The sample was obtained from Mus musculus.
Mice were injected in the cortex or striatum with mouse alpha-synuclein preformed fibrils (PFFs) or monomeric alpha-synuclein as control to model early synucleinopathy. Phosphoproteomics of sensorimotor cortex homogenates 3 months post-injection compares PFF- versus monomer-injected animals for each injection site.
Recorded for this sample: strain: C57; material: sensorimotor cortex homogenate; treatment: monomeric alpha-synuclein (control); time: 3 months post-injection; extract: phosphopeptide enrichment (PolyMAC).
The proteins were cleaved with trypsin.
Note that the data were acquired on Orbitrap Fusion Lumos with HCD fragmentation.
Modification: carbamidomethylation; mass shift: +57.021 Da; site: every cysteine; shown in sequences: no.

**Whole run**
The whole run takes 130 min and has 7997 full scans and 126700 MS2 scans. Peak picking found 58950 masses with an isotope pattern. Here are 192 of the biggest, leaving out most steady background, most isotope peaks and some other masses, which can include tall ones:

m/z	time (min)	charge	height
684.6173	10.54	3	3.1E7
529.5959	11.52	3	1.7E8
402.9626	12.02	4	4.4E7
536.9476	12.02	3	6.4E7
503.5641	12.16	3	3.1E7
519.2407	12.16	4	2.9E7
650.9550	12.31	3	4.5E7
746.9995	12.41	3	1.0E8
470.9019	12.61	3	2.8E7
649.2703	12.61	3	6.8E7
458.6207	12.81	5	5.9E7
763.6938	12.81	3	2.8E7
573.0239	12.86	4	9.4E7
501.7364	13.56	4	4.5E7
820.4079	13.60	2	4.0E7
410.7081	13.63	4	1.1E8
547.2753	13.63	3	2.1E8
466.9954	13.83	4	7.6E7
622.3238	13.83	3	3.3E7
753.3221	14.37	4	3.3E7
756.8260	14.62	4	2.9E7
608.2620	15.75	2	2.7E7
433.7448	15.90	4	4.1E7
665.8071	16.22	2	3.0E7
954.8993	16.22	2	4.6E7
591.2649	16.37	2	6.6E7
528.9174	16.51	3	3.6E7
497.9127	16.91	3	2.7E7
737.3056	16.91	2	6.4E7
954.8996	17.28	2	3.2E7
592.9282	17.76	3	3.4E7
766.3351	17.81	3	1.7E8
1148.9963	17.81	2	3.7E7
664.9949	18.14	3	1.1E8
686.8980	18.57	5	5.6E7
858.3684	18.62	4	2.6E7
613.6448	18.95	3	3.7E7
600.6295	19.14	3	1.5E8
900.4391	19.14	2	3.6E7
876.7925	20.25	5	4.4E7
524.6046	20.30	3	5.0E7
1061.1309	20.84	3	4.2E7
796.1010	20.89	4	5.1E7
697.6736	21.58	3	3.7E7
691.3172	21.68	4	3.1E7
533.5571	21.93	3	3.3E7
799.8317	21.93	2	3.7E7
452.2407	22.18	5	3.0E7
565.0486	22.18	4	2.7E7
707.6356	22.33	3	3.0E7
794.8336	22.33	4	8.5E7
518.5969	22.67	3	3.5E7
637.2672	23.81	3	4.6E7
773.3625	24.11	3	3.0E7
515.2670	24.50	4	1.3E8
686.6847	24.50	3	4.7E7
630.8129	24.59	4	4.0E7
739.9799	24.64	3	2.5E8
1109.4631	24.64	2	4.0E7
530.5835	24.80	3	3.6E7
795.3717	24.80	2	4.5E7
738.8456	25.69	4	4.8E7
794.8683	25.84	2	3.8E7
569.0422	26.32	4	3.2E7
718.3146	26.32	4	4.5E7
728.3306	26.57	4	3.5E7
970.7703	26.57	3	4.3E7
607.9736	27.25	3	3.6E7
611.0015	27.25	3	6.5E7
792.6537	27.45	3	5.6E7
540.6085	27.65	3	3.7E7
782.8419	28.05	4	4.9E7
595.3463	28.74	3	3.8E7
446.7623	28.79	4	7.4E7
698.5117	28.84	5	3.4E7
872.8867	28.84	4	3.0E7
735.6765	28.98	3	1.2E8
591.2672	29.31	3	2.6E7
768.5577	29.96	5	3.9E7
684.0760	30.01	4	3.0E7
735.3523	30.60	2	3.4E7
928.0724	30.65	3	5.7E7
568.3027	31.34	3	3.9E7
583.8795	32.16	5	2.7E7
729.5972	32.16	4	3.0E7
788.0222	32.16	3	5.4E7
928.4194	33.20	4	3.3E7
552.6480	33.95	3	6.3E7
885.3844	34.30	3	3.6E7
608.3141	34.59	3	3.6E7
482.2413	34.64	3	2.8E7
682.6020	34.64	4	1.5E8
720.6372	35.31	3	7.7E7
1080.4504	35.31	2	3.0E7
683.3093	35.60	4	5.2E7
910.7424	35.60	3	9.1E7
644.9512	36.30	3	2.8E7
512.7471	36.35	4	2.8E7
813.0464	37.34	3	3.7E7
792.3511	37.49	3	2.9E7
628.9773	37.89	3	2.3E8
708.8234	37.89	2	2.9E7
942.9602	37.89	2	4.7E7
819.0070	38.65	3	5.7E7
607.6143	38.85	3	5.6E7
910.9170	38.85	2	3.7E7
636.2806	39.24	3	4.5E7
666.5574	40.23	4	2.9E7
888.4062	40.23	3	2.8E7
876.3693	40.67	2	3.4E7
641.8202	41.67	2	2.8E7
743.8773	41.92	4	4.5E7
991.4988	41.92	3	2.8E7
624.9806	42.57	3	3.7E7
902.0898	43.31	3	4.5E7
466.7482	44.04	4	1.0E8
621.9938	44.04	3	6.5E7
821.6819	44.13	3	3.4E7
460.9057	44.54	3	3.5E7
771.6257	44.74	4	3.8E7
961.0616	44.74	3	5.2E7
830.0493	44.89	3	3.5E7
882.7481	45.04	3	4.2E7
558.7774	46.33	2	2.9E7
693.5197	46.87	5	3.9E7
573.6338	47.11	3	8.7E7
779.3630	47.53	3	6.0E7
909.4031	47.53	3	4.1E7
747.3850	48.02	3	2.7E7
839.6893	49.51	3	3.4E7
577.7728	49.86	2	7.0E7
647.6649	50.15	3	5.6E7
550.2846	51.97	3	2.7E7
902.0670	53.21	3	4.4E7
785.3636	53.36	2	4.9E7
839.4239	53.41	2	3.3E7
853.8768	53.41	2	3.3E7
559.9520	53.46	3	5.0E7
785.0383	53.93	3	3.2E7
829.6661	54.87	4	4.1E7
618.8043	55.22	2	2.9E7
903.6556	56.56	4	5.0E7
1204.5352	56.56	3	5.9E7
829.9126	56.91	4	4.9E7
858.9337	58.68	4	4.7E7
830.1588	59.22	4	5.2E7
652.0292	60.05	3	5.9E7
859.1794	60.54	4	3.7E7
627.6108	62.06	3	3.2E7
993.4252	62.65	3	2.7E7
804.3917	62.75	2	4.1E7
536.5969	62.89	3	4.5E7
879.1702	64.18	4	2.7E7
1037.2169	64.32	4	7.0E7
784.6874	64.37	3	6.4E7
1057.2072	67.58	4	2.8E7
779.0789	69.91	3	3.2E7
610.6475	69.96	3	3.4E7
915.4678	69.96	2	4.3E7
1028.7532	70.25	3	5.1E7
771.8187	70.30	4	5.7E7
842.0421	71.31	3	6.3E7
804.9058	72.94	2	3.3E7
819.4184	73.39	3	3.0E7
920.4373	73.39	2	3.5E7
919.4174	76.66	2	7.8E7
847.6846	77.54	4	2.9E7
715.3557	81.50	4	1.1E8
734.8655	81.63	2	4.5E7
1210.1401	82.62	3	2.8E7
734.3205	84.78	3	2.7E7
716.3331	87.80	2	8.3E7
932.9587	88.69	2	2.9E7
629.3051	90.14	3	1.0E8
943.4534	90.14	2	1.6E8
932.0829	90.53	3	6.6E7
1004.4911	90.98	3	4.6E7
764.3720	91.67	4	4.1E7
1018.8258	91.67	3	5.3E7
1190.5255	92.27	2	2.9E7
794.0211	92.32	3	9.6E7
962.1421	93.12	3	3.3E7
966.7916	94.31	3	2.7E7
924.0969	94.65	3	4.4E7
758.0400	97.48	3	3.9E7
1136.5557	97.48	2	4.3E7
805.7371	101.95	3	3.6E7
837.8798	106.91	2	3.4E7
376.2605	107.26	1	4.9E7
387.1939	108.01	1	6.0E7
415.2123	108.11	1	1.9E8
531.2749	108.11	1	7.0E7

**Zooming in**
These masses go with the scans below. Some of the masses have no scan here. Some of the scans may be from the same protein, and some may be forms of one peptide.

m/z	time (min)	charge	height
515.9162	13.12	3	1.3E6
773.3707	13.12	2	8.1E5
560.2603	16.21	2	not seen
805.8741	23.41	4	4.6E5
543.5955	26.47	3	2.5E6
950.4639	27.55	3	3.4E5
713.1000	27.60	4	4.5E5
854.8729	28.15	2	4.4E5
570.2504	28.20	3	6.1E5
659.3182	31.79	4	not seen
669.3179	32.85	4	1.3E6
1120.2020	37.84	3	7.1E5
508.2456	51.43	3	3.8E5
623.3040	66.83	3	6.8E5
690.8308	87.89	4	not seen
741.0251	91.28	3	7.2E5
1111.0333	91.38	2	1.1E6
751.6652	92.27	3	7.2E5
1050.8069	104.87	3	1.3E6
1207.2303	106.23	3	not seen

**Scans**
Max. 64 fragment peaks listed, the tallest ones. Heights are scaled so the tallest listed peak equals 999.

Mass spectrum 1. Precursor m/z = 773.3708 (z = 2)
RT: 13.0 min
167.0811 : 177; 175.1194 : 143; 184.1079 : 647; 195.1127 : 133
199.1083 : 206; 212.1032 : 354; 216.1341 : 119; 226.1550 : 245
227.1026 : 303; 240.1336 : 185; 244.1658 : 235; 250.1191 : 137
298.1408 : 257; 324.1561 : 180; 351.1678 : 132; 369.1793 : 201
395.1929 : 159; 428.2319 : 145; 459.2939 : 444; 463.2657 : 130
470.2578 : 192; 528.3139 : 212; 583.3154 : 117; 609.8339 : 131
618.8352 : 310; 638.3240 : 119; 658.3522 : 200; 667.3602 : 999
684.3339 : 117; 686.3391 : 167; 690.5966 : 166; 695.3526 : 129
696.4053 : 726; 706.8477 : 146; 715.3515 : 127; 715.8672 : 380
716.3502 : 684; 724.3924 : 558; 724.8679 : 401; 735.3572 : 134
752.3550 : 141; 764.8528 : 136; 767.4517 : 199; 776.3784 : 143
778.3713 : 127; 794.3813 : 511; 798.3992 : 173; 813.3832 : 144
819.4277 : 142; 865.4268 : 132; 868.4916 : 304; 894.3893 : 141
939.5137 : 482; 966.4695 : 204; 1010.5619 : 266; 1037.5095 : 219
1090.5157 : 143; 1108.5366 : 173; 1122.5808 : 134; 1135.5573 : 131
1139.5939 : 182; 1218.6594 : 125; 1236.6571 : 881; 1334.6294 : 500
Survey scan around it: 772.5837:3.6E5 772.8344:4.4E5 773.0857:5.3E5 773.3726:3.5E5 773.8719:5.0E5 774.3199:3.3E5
Labelled peaks: [(459.2939, "y4"), (794.3813, "y7 +PAS(+79.97)"), (865.4268, "y8 +A"), (966.4695, "y9 +T"), (1037.5095, "y10 +A"), (1108.5366, "y11 +A"), (1334.6294, "y13 +PE"), (716.3502, "y14^2 +P"), (212.1032, "b2 +NP"), (752.3550, "b8"), (216.1341, "y2-H2O"), (528.3139, "y5-H3PO4"), (696.4053, "y7-H3PO4"), (776.3784, "y7-H2O"), (767.4517, "y8-H3PO4"), (868.4916, "y9-H3PO4"), (939.5137, "y10-H3PO4"), (470.2578, "y10-H3PO4^2"), (1010.5619, "y11-H3PO4"), (1090.5157, "y11-H2O"), (1139.5939, "y12-H3PO4"), (1236.6571, "y13-H3PO4"), (618.8352, "y13-H3PO4^2"), (667.3602, "y14-H3PO4^2"), (184.1079, "a2"), (724.3924, "precursor-H3PO4^2"), (764.8528, "precursor-NH3^2"), (195.1127, "internal PP"), (199.1083, "internal PE-CO"), (226.1550, "internal PK"), (227.1026, "internal PE"), (240.1336, "internal APA"), (298.1408, "internal PEA"), (324.1561, "internal PPE"), (369.1793, "internal PEAA"), (395.1929, "internal PPEA")]
Leading candidate: NPPEAATAPAS(+79.97)PKSK
ID confidence: 95%
Other candidates: none

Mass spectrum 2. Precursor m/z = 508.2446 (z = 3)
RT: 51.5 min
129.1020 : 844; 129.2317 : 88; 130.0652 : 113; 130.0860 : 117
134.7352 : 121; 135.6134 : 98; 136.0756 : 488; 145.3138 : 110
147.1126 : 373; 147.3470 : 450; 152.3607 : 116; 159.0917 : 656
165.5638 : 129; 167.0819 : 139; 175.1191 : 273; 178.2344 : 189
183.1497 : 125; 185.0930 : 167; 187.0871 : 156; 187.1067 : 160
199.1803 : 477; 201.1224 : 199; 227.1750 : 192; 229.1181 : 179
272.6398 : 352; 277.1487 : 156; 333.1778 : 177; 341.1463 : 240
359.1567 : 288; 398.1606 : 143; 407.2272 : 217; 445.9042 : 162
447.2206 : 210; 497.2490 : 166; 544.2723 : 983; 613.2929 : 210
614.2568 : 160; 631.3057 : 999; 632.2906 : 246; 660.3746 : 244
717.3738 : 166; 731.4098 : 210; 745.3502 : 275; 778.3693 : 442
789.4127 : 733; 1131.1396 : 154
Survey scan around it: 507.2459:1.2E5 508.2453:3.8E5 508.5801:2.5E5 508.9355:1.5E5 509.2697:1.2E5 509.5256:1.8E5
Labelled peaks: [(147.1126, "y1 +K"), (333.1778, "y3 +GE"), (447.2206, "y4 +N"), (544.2723, "y5 +P"), (272.6398, "y5^2"), (631.3057, "y6 +S"), (778.3693, "y7 +F"), (359.1567, "b3 +DKD"), (745.3502, "b6 +ISW"), (129.1020, "y1-H2O"), (130.0860, "y1-NH3"), (613.2929, "y6-H2O"), (341.1463, "b3-H2O"), (167.0819, "internal SP-H2O"), (185.0930, "internal SP"), (201.1224, "internal IS"), (229.1181, "internal DI"), (159.0917, "immonium W")]
Leading candidate: DKDISWFSPNGEK
ID confidence: 99%
Other candidates: none

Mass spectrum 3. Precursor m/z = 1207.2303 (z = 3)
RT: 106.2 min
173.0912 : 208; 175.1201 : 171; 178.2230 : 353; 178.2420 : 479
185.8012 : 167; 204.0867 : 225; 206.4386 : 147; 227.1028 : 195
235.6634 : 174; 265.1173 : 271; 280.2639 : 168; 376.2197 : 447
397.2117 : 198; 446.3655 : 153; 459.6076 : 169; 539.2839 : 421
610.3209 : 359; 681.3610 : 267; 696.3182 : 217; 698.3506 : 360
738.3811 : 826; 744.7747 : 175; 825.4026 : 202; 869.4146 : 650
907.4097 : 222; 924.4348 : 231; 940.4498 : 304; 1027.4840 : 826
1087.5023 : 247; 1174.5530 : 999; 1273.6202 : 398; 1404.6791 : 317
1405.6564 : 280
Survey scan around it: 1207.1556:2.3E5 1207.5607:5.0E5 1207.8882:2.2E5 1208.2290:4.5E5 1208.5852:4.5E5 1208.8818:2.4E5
Labelled peaks: [(376.2197, "y4"), (539.2839, "y5 +Y"), (610.3209, "y6 +A"), (681.3610, "y7 +A"), (738.3811, "y8 +G"), (869.4146, "y9 +M"), (940.4498, "y10 +A"), (1027.4840, "y11 +S"), (1273.6202, "y13 +VF"), (1404.6791, "y14 +M"), (825.4026, "y17^2 +SSA"), (698.3506, "b6"), (924.4348, "b8 +PE"), (1087.5023, "b9 +Y"), (1174.5530, "b10 +S"), (907.4097, "b8-NH3"), (696.3182, "b12-NH3^2"), (173.0912, "internal TA"), (227.1028, "internal PE")]
Leading candidate: (+42.01)-ADIKNNPEYSSFFGVMGASSAMVFSAMGAAYGTAK
ID confidence: 85%
Other candidates: none

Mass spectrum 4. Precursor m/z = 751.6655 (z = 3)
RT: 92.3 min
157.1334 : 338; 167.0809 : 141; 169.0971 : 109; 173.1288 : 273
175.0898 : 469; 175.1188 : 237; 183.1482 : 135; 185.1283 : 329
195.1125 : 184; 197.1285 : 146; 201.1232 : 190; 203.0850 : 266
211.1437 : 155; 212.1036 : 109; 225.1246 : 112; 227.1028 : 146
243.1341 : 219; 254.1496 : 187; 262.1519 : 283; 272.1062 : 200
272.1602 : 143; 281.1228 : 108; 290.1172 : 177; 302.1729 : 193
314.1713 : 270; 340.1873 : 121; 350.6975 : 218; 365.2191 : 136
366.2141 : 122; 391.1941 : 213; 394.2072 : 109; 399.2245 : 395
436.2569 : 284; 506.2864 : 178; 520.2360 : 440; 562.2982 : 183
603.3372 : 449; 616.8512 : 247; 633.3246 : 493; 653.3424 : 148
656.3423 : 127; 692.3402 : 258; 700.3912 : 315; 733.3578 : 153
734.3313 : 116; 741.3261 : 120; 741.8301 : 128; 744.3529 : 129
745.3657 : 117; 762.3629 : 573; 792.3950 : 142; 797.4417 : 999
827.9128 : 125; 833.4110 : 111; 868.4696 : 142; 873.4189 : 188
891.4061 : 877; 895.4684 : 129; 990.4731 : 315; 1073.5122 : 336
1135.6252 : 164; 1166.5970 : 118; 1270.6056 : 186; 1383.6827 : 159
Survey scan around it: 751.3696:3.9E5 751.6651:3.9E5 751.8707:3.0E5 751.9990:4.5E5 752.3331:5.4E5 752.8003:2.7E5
Labelled peaks: [(175.1188, "y1 +R"), (262.1519, "y2 +S"), (391.1941, "y3 +E"), (520.2360, "y4 +E"), (633.3246, "y5 +L"), (762.3629, "y6 +E"), (891.4061, "y7 +E"), (990.4731, "y8 +V"), (203.0850, "b2 +AM"), (290.1172, "b3 +S"), (744.3529, "y6-H2O"), (1073.5122, "y9-H3PO4"), (741.3261, "y12-H3PO4^2"), (272.1062, "b3-H2O"), (656.3423, "b7-H2O"), (175.0898, "a2"), (254.1496, "internal SIA-H2O"), (272.1602, "internal SIA"), (741.8301, "y12-H3PO4^2 isotope")]
Leading candidate: AMSIASILT(+79.97)NT(+79.97)VEELEESR
ID confidence: 55%
Other candidates: AMSIAS(+79.97)ILTNT(+79.97)VEELEESR, probability 30%; AMSIAS(+79.97)ILT(+79.97)NTVEELEESR, probability 10%
These differ only in where the modification sits.

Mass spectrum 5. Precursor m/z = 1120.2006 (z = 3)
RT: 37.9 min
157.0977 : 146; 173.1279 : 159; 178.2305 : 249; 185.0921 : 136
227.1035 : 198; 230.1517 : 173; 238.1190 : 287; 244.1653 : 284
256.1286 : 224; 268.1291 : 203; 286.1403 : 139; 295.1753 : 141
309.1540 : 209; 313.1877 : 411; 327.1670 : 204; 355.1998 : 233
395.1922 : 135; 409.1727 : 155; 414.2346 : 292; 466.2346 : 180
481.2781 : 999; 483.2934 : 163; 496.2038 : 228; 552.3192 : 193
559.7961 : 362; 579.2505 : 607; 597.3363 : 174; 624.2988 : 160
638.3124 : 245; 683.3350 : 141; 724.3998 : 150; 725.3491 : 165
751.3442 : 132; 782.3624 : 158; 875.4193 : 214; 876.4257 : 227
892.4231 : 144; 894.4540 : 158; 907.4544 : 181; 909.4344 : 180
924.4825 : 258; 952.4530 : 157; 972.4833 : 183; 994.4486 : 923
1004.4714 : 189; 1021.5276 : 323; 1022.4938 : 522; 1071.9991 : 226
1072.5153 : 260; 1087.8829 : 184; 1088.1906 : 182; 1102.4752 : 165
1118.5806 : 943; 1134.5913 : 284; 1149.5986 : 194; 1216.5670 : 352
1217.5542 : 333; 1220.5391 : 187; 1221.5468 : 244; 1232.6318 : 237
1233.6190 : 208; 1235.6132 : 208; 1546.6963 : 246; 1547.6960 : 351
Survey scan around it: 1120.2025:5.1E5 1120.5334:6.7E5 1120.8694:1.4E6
Labelled peaks: [(244.1653, "y2 +PK"), (579.2505, "y5 +PAS(+79.97)"), (751.3442, "y7 +TA"), (1216.5670, "y12"), (409.1727, "b4"), (496.2038, "b5 +S"), (725.3491, "b7 +TK"), (782.3624, "b8 +G"), (994.4486, "b10 +PD"), (1220.5391, "b12 +PE"), (1546.6963, "b15 +PTQ"), (1071.9991, "b21^2"), (313.1877, "y3-H3PO4"), (157.0977, "y3-H3PO4^2"), (481.2781, "y5-H3PO4"), (552.3192, "y6-H3PO4"), (724.3998, "y8-H3PO4"), (875.4193, "y9-H2O"), (924.4825, "y10-H3PO4"), (1021.5276, "y11-H3PO4"), (1102.4752, "y11-NH3"), (1118.5806, "y12-H3PO4"), (559.7961, "y12-H3PO4^2"), (1232.6318, "y13-H3PO4"), (892.4231, "b18-H2O^2"), (185.0921, "internal PS"), (227.1035, "internal PE"), (230.1517, "internal TK"), (238.1190, "internal APS-H2O"), (256.1286, "internal APS"), (268.1291, "internal PST-H2O"), (286.1403, "internal PST"), (309.1540, "internal NPP"), (327.1670, "internal PTQ"), (355.1998, "internal PGTV"), (395.1922, "internal PPEA"), (414.2346, "internal PSTK"), (483.2934, "internal PGTVK"), (597.3363, "internal PGTVKN"), (876.4257, "y9-H2O isotope"), (1221.5468, "b12 isotope"), (1547.6960, "b15 isotope")]
Leading candidate: (-17.03)-QEAPSTKGPDPEPTQPGTVKNPPEAATAPAS(+79.97)PK
ID confidence: 98%
Other candidates: none

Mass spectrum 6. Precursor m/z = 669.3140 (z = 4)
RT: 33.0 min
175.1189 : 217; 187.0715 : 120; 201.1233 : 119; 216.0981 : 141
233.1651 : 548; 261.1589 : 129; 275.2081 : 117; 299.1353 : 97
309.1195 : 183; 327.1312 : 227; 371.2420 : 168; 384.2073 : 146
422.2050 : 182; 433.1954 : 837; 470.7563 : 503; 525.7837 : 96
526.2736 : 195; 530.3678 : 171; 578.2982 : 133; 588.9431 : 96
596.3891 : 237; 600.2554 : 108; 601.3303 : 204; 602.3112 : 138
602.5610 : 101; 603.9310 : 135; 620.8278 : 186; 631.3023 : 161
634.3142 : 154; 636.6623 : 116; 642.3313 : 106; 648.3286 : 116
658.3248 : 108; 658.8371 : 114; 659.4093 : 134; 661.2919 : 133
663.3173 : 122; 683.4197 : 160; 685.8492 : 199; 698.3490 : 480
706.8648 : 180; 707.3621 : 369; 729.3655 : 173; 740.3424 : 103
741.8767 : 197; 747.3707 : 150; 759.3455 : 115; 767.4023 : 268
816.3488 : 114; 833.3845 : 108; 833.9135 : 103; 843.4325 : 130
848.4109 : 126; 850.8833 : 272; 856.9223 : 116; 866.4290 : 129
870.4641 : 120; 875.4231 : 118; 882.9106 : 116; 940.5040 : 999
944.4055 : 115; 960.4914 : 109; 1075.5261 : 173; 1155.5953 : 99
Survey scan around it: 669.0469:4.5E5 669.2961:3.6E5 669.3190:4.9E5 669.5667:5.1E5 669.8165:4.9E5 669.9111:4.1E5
Labelled peaks: [(175.1189, "y1 +R"), (371.2420, "y3 +PV"), (596.3891, "y5 +PK"), (683.4197, "y6 +S"), (940.5040, "y8 +PC"), (470.7563, "y8^2"), (1155.5953, "y10 +SQ"), (578.2982, "y10^2"), (642.3313, "y11^2 +Q"), (685.8492, "y12^2 +S"), (729.3655, "y13^2 +S"), (856.9223, "y16^2 +PGT"), (187.0715, "b2 +EG"), (525.7837, "y9-H2O^2"), (526.2736, "y9-NH3^2"), (848.4109, "y16-NH3^2"), (327.1312, "b4-H2O"), (600.2554, "b12-H2O^2"), (216.0981, "internal GAS")]
Leading candidate: EGASLLSHS(+79.97)PGTSSQSQPCSPKPVR
ID confidence: 35%
Other candidates: EGAS(+79.97)LLSHSPGTSSQSQPCSPKPVR, probability 35%; EGASLLS(+79.97)HSPGTSSQSQPCSPKPVR, probability 15%
These differ only in where the modification sits.

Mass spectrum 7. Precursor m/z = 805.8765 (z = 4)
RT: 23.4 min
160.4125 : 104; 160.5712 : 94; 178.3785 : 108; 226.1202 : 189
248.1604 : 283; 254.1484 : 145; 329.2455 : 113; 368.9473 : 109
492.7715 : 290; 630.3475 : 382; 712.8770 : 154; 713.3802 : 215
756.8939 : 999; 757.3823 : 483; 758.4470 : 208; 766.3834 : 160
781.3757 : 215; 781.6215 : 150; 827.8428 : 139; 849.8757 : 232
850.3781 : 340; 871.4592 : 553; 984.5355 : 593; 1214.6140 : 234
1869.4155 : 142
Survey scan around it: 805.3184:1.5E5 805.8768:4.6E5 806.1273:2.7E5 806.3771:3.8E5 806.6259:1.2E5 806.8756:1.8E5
Labelled peaks: [(248.1604, "y2 +TK"), (630.3475, "y6"), (758.4470, "y7 +K"), (984.5355, "y9 +PE"), (492.7715, "y9^2"), (1214.6140, "y11 +TE"), (712.8770, "y13^2 +PL"), (849.8757, "b16-H3PO4^2"), (781.3757, "precursor-H3PO4^4"), (254.1484, "internal GPV"), (713.3802, "y13^2 isotope"), (781.6215, "precursor-H3PO4^4 isotope"), (850.3781, "b16-H3PO4^2 isotope")]
Leading candidate: T(+79.97)PNHDGGKHTEPNETTPLTEPEKGPVETK
ID confidence: 30%
Other candidates: TPNHDGGKHTEPNETT(+79.97)PLTEPEKGPVETK, probability 15%; TPNHDGGKHT(+79.97)EPNETTPLTEPEKGPVETK, probability 10%
These differ only in where the modification sits.

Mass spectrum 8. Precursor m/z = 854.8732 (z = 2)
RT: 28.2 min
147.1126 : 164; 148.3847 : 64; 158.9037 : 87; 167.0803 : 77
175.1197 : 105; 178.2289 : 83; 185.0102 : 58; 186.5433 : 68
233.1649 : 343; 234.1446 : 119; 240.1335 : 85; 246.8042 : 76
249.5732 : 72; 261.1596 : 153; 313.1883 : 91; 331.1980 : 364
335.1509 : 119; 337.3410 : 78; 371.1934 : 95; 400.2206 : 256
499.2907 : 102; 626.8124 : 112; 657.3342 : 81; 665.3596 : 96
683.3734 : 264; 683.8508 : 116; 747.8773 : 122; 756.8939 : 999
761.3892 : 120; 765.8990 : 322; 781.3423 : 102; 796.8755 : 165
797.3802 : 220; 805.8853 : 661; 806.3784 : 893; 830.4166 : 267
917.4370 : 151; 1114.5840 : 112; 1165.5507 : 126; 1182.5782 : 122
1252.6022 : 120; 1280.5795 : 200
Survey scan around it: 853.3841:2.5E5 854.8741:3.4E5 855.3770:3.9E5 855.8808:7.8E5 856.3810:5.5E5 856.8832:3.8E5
Labelled peaks: [(147.1126, "y1 +K"), (234.1446, "y2 +S"), (331.1980, "y3 +P"), (781.3423, "y7"), (261.1596, "b2 +FL"), (761.3892, "b6"), (313.1883, "y3-H2O"), (400.2206, "y4-H3PO4"), (499.2907, "y5-H3PO4"), (683.3734, "y7-H3PO4"), (830.4166, "b7-H3PO4"), (233.1649, "a2"), (805.8853, "precursor-H3PO4^2"), (371.1934, "internal LEQ")]
Leading candidate: FLEQSRS(+79.97)PSVS(+79.97)PSK
ID confidence: 95%
Other candidates: none

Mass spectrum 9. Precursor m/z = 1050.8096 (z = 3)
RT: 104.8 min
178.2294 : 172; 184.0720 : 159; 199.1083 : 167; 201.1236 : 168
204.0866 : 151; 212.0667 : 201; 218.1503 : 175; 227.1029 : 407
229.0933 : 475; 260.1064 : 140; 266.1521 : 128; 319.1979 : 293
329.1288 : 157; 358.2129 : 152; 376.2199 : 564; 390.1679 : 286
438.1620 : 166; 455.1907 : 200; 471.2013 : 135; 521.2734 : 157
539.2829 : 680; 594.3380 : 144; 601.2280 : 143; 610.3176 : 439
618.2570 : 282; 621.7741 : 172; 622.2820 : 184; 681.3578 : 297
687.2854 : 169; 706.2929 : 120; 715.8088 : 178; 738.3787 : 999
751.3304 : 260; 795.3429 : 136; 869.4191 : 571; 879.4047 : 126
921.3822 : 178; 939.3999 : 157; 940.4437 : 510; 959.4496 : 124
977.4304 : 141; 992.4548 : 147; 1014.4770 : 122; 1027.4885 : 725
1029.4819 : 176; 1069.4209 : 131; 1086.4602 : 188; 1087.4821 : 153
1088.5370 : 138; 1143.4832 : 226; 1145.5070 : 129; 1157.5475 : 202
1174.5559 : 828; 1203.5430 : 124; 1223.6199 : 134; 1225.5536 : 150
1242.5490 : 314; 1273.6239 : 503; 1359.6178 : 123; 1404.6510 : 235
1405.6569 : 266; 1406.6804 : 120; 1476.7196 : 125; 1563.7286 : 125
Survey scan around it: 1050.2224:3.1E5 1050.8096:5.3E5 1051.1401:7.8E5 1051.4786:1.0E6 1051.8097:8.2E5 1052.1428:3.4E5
Compared with scan 3, the neutral mass is about 469.26 Da lighter. Recurring here: that scan's y4, y5, y6, y7, y8, y9, y11 and y13. Shifted by that mass: that scan's b6 to 229.0933 (b2 here).
Labelled peaks: [(218.1503, "y2 +AK"), (319.1979, "y3 +T"), (376.2199, "y4 +G"), (539.2829, "y5 +Y"), (610.3176, "y6 +A"), (681.3578, "y7 +A"), (738.3787, "y8 +G"), (869.4191, "y9 +M"), (1027.4885, "y11 +SA"), (1174.5559, "y12 +F"), (1273.6239, "y13 +V"), (229.0933, "b2 +NN"), (455.1907, "b4 +PE"), (618.2570, "b5 +Y"), (1086.4602, "b9"), (1143.4832, "b10 +G"), (1242.5490, "b11 +V"), (201.1236, "y2-NH3"), (358.2129, "y4-H2O"), (521.2734, "y5-H2O"), (212.0667, "b2-NH3"), (438.1620, "b4-NH3"), (601.2280, "b5-NH3"), (921.3822, "b8-H2O"), (1069.4209, "b9-NH3"), (199.1083, "internal PE-CO"), (227.1029, "internal PE"), (260.1064, "internal MGA"), (390.1679, "internal PEY")]
Leading candidate: NNPEYSSFFGVMGASSAMVFSAMGAAYGTAK
ID confidence: 99%
Other candidates: none

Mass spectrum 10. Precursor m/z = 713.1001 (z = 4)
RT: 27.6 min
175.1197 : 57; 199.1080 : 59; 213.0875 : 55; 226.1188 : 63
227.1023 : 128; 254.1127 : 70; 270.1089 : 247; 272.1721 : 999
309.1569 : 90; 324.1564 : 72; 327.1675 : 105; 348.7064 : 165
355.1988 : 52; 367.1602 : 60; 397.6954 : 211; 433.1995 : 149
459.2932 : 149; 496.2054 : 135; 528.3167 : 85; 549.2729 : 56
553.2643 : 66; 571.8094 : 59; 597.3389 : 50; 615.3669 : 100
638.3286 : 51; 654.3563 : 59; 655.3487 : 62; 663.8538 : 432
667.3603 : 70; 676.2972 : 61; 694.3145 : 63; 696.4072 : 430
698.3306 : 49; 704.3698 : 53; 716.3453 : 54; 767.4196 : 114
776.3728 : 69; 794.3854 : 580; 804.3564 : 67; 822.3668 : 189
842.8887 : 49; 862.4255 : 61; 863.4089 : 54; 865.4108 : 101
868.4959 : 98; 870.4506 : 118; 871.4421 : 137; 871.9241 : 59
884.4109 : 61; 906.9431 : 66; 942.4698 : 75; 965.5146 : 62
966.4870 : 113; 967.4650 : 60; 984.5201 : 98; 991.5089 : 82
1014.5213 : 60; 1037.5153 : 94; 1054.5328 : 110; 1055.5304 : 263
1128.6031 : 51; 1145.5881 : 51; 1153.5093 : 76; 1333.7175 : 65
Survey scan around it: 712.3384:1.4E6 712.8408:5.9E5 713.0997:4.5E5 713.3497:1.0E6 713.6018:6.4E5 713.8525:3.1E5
Relative to scan 1, this peptide measures about 1303.64 Da heavier. Recurring here: scan 1's y4, y7, y8, y10 and y14^2.
Labelled peaks: [(459.2932, "y4"), (794.3854, "y7 +PAS(+79.97)"), (397.6954, "y7^2"), (865.4108, "y8 +A"), (1037.5153, "y10 +AT"), (716.3453, "y14^2"), (1014.5213, "y20^2"), (270.1089, "b3 +GPD"), (367.1602, "b4 +P"), (496.2054, "b5 +E"), (694.3145, "b7 +PT"), (822.3668, "b8 +Q"), (906.9431, "b18^2"), (942.4698, "b19^2 +A"), (528.3167, "y5-H3PO4"), (696.4072, "y7-H3PO4"), (776.3728, "y7-H2O"), (348.7064, "y7-H3PO4^2"), (868.4959, "y9-H3PO4"), (1333.7175, "y14-H3PO4"), (667.3603, "y14-H3PO4^2"), (965.5146, "y20-H3PO4^2"), (1128.6031, "y23-H3PO4^2"), (676.2972, "b7-H2O"), (804.3564, "b8-H2O"), (862.4255, "b17-H2O^2"), (199.1080, "internal PT"), (213.0875, "internal PD"), (226.1188, "internal QP"), (227.1023, "internal PE"), (309.1569, "internal NPP"), (324.1564, "internal PEP"), (327.1675, "internal PTQ"), (355.1988, "internal PGTV"), (553.2643, "internal PEPTQ"), (597.3389, "internal PGTVKN")]
Leading candidate: GPDPEPTQPGTVKNPPEAATAPAS(+79.97)PKSK
ID confidence: 90%
Other candidates: none

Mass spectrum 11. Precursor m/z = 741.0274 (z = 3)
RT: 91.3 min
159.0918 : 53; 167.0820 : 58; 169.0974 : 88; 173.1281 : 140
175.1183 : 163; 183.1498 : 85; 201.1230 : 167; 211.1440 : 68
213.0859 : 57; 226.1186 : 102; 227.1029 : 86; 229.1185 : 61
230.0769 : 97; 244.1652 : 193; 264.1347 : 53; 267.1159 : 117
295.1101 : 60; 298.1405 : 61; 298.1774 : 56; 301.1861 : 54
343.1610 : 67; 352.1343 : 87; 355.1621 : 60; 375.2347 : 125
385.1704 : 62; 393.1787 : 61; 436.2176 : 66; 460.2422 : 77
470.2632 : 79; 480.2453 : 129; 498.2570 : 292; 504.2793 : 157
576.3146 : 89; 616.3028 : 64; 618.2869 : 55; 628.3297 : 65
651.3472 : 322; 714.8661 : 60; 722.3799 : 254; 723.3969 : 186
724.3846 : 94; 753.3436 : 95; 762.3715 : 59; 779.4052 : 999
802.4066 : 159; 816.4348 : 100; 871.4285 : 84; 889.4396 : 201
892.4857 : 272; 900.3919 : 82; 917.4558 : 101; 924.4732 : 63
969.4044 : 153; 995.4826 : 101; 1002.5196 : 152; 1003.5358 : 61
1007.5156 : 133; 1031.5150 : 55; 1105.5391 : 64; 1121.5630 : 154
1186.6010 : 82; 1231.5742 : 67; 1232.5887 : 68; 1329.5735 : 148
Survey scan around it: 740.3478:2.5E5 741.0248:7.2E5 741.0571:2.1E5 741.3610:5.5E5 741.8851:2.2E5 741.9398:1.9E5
Labelled peaks: [(175.1183, "y1 +R"), (375.2347, "y3 +SL"), (504.2793, "y4 +E"), (651.3472, "y5 +F"), (722.3799, "y6 +A"), (779.4052, "y7 +G"), (892.4857, "y8 +L"), (1007.5156, "y9 +D"), (1121.5630, "y10 +N"), (900.3919, "b8"), (1329.5735, "b12"), (762.3715, "y7-NH3"), (264.1347, "b3-H2O"), (576.3146, "b6-H3PO4"), (753.3436, "b7-H2O"), (802.4066, "b8-H3PO4"), (889.4396, "b9-H3PO4"), (969.4044, "b9-H2O"), (1002.5196, "b10-H3PO4"), (616.3028, "b12-H3PO4^2"), (173.1281, "internal SL-CO"), (201.1230, "internal SL"), (227.1029, "internal PE"), (229.1185, "internal DL"), (230.0769, "internal ND"), (343.1610, "internal LND")]
Leading candidate: (-17.03)-QGLKS(+79.97)PPESLNDLGAFESLR
ID confidence: 95%
Other candidates: none

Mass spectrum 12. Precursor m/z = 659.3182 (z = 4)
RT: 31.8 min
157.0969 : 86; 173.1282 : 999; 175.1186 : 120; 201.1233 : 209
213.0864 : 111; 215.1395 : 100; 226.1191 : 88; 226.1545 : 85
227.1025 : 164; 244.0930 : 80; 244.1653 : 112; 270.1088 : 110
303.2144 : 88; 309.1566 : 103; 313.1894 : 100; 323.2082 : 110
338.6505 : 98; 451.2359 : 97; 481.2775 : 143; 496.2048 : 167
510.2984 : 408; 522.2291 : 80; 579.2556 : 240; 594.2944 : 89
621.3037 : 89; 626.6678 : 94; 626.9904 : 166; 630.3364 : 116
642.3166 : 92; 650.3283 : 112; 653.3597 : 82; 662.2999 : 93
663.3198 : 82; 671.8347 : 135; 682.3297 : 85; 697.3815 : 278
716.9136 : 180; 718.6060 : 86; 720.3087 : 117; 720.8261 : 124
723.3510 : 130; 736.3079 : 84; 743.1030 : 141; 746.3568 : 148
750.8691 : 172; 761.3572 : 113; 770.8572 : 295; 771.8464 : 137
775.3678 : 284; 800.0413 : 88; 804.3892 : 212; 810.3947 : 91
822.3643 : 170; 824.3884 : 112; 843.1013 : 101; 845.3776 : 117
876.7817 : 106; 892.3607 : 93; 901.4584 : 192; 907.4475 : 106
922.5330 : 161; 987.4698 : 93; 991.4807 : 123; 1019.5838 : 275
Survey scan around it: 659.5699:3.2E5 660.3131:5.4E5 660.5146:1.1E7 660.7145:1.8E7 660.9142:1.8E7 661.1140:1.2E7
Against scan 10, the neutral mass is about 215.13 Da lighter. The peaks in common include scan 10's b3, b5 and b8. Shifted by that mass: scan 10's y4 to 244.1653 (y2 here), y7 to 579.2556 (y5 here).
Labelled peaks: [(244.1653, "y2 +PK"), (579.2556, "y5 +PAS(+79.97)"), (270.1088, "b3 +GPD"), (496.2048, "b5 +PE"), (822.3643, "b8 +PTQ"), (226.1545, "y2-H2O"), (313.1894, "y3-H3PO4"), (157.0969, "y3-H3PO4^2"), (481.2775, "y5-H3PO4"), (653.3597, "y7-H3PO4")]
Leading candidate: GPDPEPTQPGTVKNPPEAATAPAS(+79.97)PK
ID confidence: 90%
Other candidates: none

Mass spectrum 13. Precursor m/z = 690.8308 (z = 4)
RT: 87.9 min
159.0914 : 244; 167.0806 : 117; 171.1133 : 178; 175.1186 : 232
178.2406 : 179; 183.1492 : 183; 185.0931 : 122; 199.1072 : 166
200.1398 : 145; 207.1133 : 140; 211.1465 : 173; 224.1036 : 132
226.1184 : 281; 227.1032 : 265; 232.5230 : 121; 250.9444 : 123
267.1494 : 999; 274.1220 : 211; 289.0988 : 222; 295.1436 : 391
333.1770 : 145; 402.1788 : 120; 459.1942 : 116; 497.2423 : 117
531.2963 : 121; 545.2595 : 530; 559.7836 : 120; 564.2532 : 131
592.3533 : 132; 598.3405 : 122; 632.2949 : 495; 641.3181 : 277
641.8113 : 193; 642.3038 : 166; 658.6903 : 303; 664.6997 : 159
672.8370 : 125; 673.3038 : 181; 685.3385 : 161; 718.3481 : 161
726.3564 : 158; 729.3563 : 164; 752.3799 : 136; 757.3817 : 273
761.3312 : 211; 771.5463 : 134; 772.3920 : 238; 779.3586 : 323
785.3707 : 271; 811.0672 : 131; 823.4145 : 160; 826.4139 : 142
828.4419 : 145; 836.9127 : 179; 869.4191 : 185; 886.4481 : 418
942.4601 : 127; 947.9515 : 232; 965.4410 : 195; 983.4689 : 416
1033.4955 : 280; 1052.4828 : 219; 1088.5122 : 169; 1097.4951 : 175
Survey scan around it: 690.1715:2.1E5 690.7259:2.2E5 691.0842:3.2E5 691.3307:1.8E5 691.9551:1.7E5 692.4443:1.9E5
Labelled peaks: [(333.1770, "y3 +GEK"), (545.2595, "y5 +PN(+0.98)"), (632.2949, "y6 +S"), (779.3586, "y7 +F"), (965.4410, "y8 +W"), (1052.4828, "y9 +S"), (826.4139, "y14^2"), (947.9515, "y17^2 +GDA"), (983.4689, "y18^2 +A"), (295.1436, "b2 +FF"), (1088.5122, "y20-NH3^2"), (267.1494, "a2"), (159.0914, "immonium W")]
Leading candidate: FFLCQVAGDAKDKDISWFSPN(+0.98)GEK
ID confidence: 85%
Other candidates: none

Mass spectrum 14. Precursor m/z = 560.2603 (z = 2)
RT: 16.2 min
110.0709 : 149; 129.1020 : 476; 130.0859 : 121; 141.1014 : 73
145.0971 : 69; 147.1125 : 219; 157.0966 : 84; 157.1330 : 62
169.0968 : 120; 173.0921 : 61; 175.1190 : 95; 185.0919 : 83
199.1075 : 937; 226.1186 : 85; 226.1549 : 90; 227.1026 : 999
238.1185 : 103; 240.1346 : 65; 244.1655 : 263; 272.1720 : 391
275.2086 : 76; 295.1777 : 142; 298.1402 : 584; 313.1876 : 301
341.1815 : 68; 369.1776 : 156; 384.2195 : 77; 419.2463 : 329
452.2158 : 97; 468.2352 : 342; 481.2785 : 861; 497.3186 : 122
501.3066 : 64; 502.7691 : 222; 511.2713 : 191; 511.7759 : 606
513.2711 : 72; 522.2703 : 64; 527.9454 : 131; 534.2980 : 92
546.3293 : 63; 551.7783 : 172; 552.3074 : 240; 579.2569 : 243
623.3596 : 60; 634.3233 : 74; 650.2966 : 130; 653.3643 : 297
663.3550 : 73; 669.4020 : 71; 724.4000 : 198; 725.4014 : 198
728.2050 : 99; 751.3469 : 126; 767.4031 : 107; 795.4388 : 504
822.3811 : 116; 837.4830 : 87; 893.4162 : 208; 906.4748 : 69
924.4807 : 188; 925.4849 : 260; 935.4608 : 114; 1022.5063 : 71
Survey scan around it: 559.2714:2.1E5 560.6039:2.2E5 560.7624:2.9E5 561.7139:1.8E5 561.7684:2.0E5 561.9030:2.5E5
Compared with scan 5, the neutral mass is about 2239.07 Da lighter. Recurring here: that scan's y2, y5 and y7.
Labelled peaks: [(147.1125, "y1 +K"), (244.1655, "y2 +P"), (579.2569, "y5 +PAS(+79.97)"), (650.2966, "y6 +A"), (751.3469, "y7 +T"), (822.3811, "y8 +A"), (893.4162, "y9 +A"), (227.1026, "b2 +PE"), (298.1402, "b3 +A"), (369.1776, "b4 +A"), (129.1020, "y1-H2O"), (130.0859, "y1-NH3"), (226.1549, "y2-H2O"), (313.1876, "y3-H3PO4"), (384.2195, "y4-H3PO4"), (481.2785, "y5-H3PO4"), (552.3074, "y6-H3PO4"), (653.3643, "y7-H3PO4"), (724.4000, "y8-H3PO4"), (795.4388, "y9-H3PO4"), (924.4807, "y10-H3PO4"), (452.2158, "b5-H2O"), (199.1075, "a2"), (341.1815, "a4"), (511.2713, "precursor-H3PO4^2"), (141.1014, "internal AP-CO"), (145.0971, "internal AT-CO"), (169.0968, "internal AP"), (173.0921, "internal AT"), (240.1346, "internal APA")]
Leading candidate: PEAATAPAS(+79.97)PK
ID confidence: 99%
Other candidates: none

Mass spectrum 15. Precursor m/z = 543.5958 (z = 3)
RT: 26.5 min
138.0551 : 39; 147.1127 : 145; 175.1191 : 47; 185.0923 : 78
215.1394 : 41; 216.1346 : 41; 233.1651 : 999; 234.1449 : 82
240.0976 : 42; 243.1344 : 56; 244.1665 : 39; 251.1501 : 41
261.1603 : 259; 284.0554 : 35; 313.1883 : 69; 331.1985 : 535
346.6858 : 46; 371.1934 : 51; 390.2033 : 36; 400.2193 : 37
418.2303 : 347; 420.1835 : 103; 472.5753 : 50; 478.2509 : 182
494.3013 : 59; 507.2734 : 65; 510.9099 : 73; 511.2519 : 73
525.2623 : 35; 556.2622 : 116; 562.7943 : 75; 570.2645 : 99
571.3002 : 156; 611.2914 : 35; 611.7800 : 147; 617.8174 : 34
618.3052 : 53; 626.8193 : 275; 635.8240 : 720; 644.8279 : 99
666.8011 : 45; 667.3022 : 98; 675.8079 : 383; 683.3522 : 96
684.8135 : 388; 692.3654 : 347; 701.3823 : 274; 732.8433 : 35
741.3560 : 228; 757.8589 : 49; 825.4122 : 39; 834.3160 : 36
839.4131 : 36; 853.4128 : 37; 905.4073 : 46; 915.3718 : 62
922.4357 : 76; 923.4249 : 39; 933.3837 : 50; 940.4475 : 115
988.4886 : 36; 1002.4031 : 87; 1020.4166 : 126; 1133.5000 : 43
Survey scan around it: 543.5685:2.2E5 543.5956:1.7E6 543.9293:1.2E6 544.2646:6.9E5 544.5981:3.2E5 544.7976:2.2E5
Compared with scan 8, this peptide measures about 79.97 Da lighter. Recurring here: that scan's b2, y1, y2 and y3. Moved by the same mass: that scan's y7 to 701.3823.
Labelled peaks: [(147.1127, "y1 +K"), (234.1449, "y2 +S"), (331.1985, "y3 +P"), (418.2303, "y4 +S"), (701.3823, "y7 +PSV"), (556.2622, "y10^2 +SRS(+79.97)"), (684.8135, "y12^2 +EQ"), (741.3560, "y13^2 +L"), (261.1603, "b2 +FL"), (390.2033, "b3 +E"), (216.1346, "y2-H2O"), (313.1883, "y3-H2O"), (400.2193, "y4-H2O"), (507.2734, "y10-H3PO4^2"), (571.3002, "y11-H3PO4^2"), (611.2914, "y11-H2O^2"), (611.7800, "y11-NH3^2"), (635.8240, "y12-H3PO4^2"), (675.8079, "y12-H2O^2"), (692.3654, "y13-H3PO4^2"), (233.1651, "a2"), (185.0923, "internal PS"), (215.1394, "internal LE-CO"), (243.1344, "internal LE"), (371.1934, "internal LEQ")]
Leading candidate: FLEQSRS(+79.97)PSVSPSK
ID confidence: 70%
Other candidates: FLEQS(+79.97)RSPSVSPSK, probability 25%
These differ only in where the modification sits.

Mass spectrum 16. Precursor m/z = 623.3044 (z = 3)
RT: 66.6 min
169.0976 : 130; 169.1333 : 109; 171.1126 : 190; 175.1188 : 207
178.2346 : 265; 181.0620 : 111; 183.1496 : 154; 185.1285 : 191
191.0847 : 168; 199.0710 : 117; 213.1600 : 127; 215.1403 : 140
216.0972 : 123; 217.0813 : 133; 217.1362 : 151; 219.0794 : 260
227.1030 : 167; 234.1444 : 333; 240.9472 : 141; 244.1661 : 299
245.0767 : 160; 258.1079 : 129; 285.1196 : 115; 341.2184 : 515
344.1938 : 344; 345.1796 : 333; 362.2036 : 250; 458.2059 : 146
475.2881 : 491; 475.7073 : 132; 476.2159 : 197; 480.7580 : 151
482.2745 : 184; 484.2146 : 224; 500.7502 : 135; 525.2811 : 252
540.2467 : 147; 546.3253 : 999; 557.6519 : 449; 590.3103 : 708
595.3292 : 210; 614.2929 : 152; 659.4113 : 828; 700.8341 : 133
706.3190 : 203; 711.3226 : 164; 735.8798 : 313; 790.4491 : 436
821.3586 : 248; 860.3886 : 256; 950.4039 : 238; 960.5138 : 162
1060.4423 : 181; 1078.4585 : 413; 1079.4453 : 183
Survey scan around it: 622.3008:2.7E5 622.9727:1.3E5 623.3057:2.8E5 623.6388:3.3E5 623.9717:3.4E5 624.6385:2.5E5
Labelled peaks: [(234.1444, "y2 +SK"), (362.2036, "y3 +Q"), (475.2881, "y4 +I"), (546.3253, "y5 +A"), (659.4113, "y6 +L"), (790.4491, "y7 +M"), (219.0794, "b2 +MS"), (706.3190, "b6"), (821.3586, "b7 +D"), (950.4039, "b8 +E"), (475.7073, "b8^2"), (1078.4585, "b9 +Q"), (344.1938, "y3-H2O"), (345.1796, "y3-NH3"), (1060.4423, "b9-H2O"), (191.0847, "a2"), (185.1285, "internal LA"), (216.0972, "internal QS"), (217.0813, "internal DE-CO"), (245.0767, "internal DE"), (258.1079, "internal EQ"), (476.2159, "internal SMKE")]
Leading candidate: MSMKEVDEQMLAIQSK
ID confidence: 99%
Other candidates: none

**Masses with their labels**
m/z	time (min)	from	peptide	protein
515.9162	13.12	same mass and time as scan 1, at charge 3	NPPEAATAPAS(+79.97)PKSK	Ncam1
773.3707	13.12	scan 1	NPPEAATAPAS(+79.97)PKSK	Ncam1
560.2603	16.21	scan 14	PEAATAPAS(+79.97)PK	Ncam1
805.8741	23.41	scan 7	T(+79.97)PNHDGGKHTEPNETTPLTEPEKGPVETK (only a guess)	a variant or close relative of Ncam1, if the peptide is right
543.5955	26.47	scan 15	FLEQSRS(+79.97)PSVSPSK (site uncertain)	Vps50
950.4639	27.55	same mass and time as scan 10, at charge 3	GPDPEPTQPGTVKNPPEAATAPAS(+79.97)PKSK	Ncam1
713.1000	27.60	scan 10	GPDPEPTQPGTVKNPPEAATAPAS(+79.97)PKSK	Ncam1
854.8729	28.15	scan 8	FLEQSRS(+79.97)PSVS(+79.97)PSK	Vps50
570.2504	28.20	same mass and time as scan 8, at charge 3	FLEQSRS(+79.97)PSVS(+79.97)PSK	Vps50
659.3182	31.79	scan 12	GPDPEPTQPGTVKNPPEAATAPAS(+79.97)PK	Ncam1
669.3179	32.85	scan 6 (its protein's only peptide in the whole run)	EGASLLSHS(+79.97)PGTSSQSQPCSPKPVR (site uncertain)	Pcif1 (rests on one peptide)
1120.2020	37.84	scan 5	(-17.03)-QEAPSTKGPDPEPTQPGTVKNPPEAATAPAS(+79.97)PK	Ncam1
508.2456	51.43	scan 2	DKDISWFSPNGEK	Ncam1
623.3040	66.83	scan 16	MSMKEVDEQMLAIQSK	Tubb3
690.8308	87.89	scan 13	FFLCQVAGDAKDKDISWFSPN(+0.98)GEK	Ncam1
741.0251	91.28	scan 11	(-17.03)-QGLKS(+79.97)PPESLNDLGAFESLR	Vps50
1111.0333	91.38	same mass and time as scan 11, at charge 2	(-17.03)-QGLKS(+79.97)PPESLNDLGAFESLR	Vps50
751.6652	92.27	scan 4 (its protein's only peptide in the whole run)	AMSIASILT(+79.97)NT(+79.97)VEELEESR (site uncertain)	Scn1a (rests on one peptide)
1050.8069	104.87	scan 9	NNPEYSSFFGVMGASSAMVFSAMGAAYGTAK	Atp6v0c
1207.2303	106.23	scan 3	(+42.01)-ADIKNNPEYSSFFGVMGASSAMVFSAMGAAYGTAK	Atp6v0c

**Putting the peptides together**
- Scans 1, 2, 5, 10, 12, 13 and 14: 7 peptides of Neural cell adhesion molecule 1 (Ncam1, P13595). These scans cover residues 38-61 and 975-1009 of its 1115 residues. Scan 7 may belong here too.
- Scans 3 and 9: 2 peptides of V-type proton ATPase 16 kDa proteolipid subunit c (Atp6v0c, P63082). These scans cover residues 2-36 of its 155 residues.
- Scans 8, 11 and 15: 2 peptides of Syndetin (Vps50, Q8CI71). These scans cover residues 11-30 and 488-501 of its 964 residues.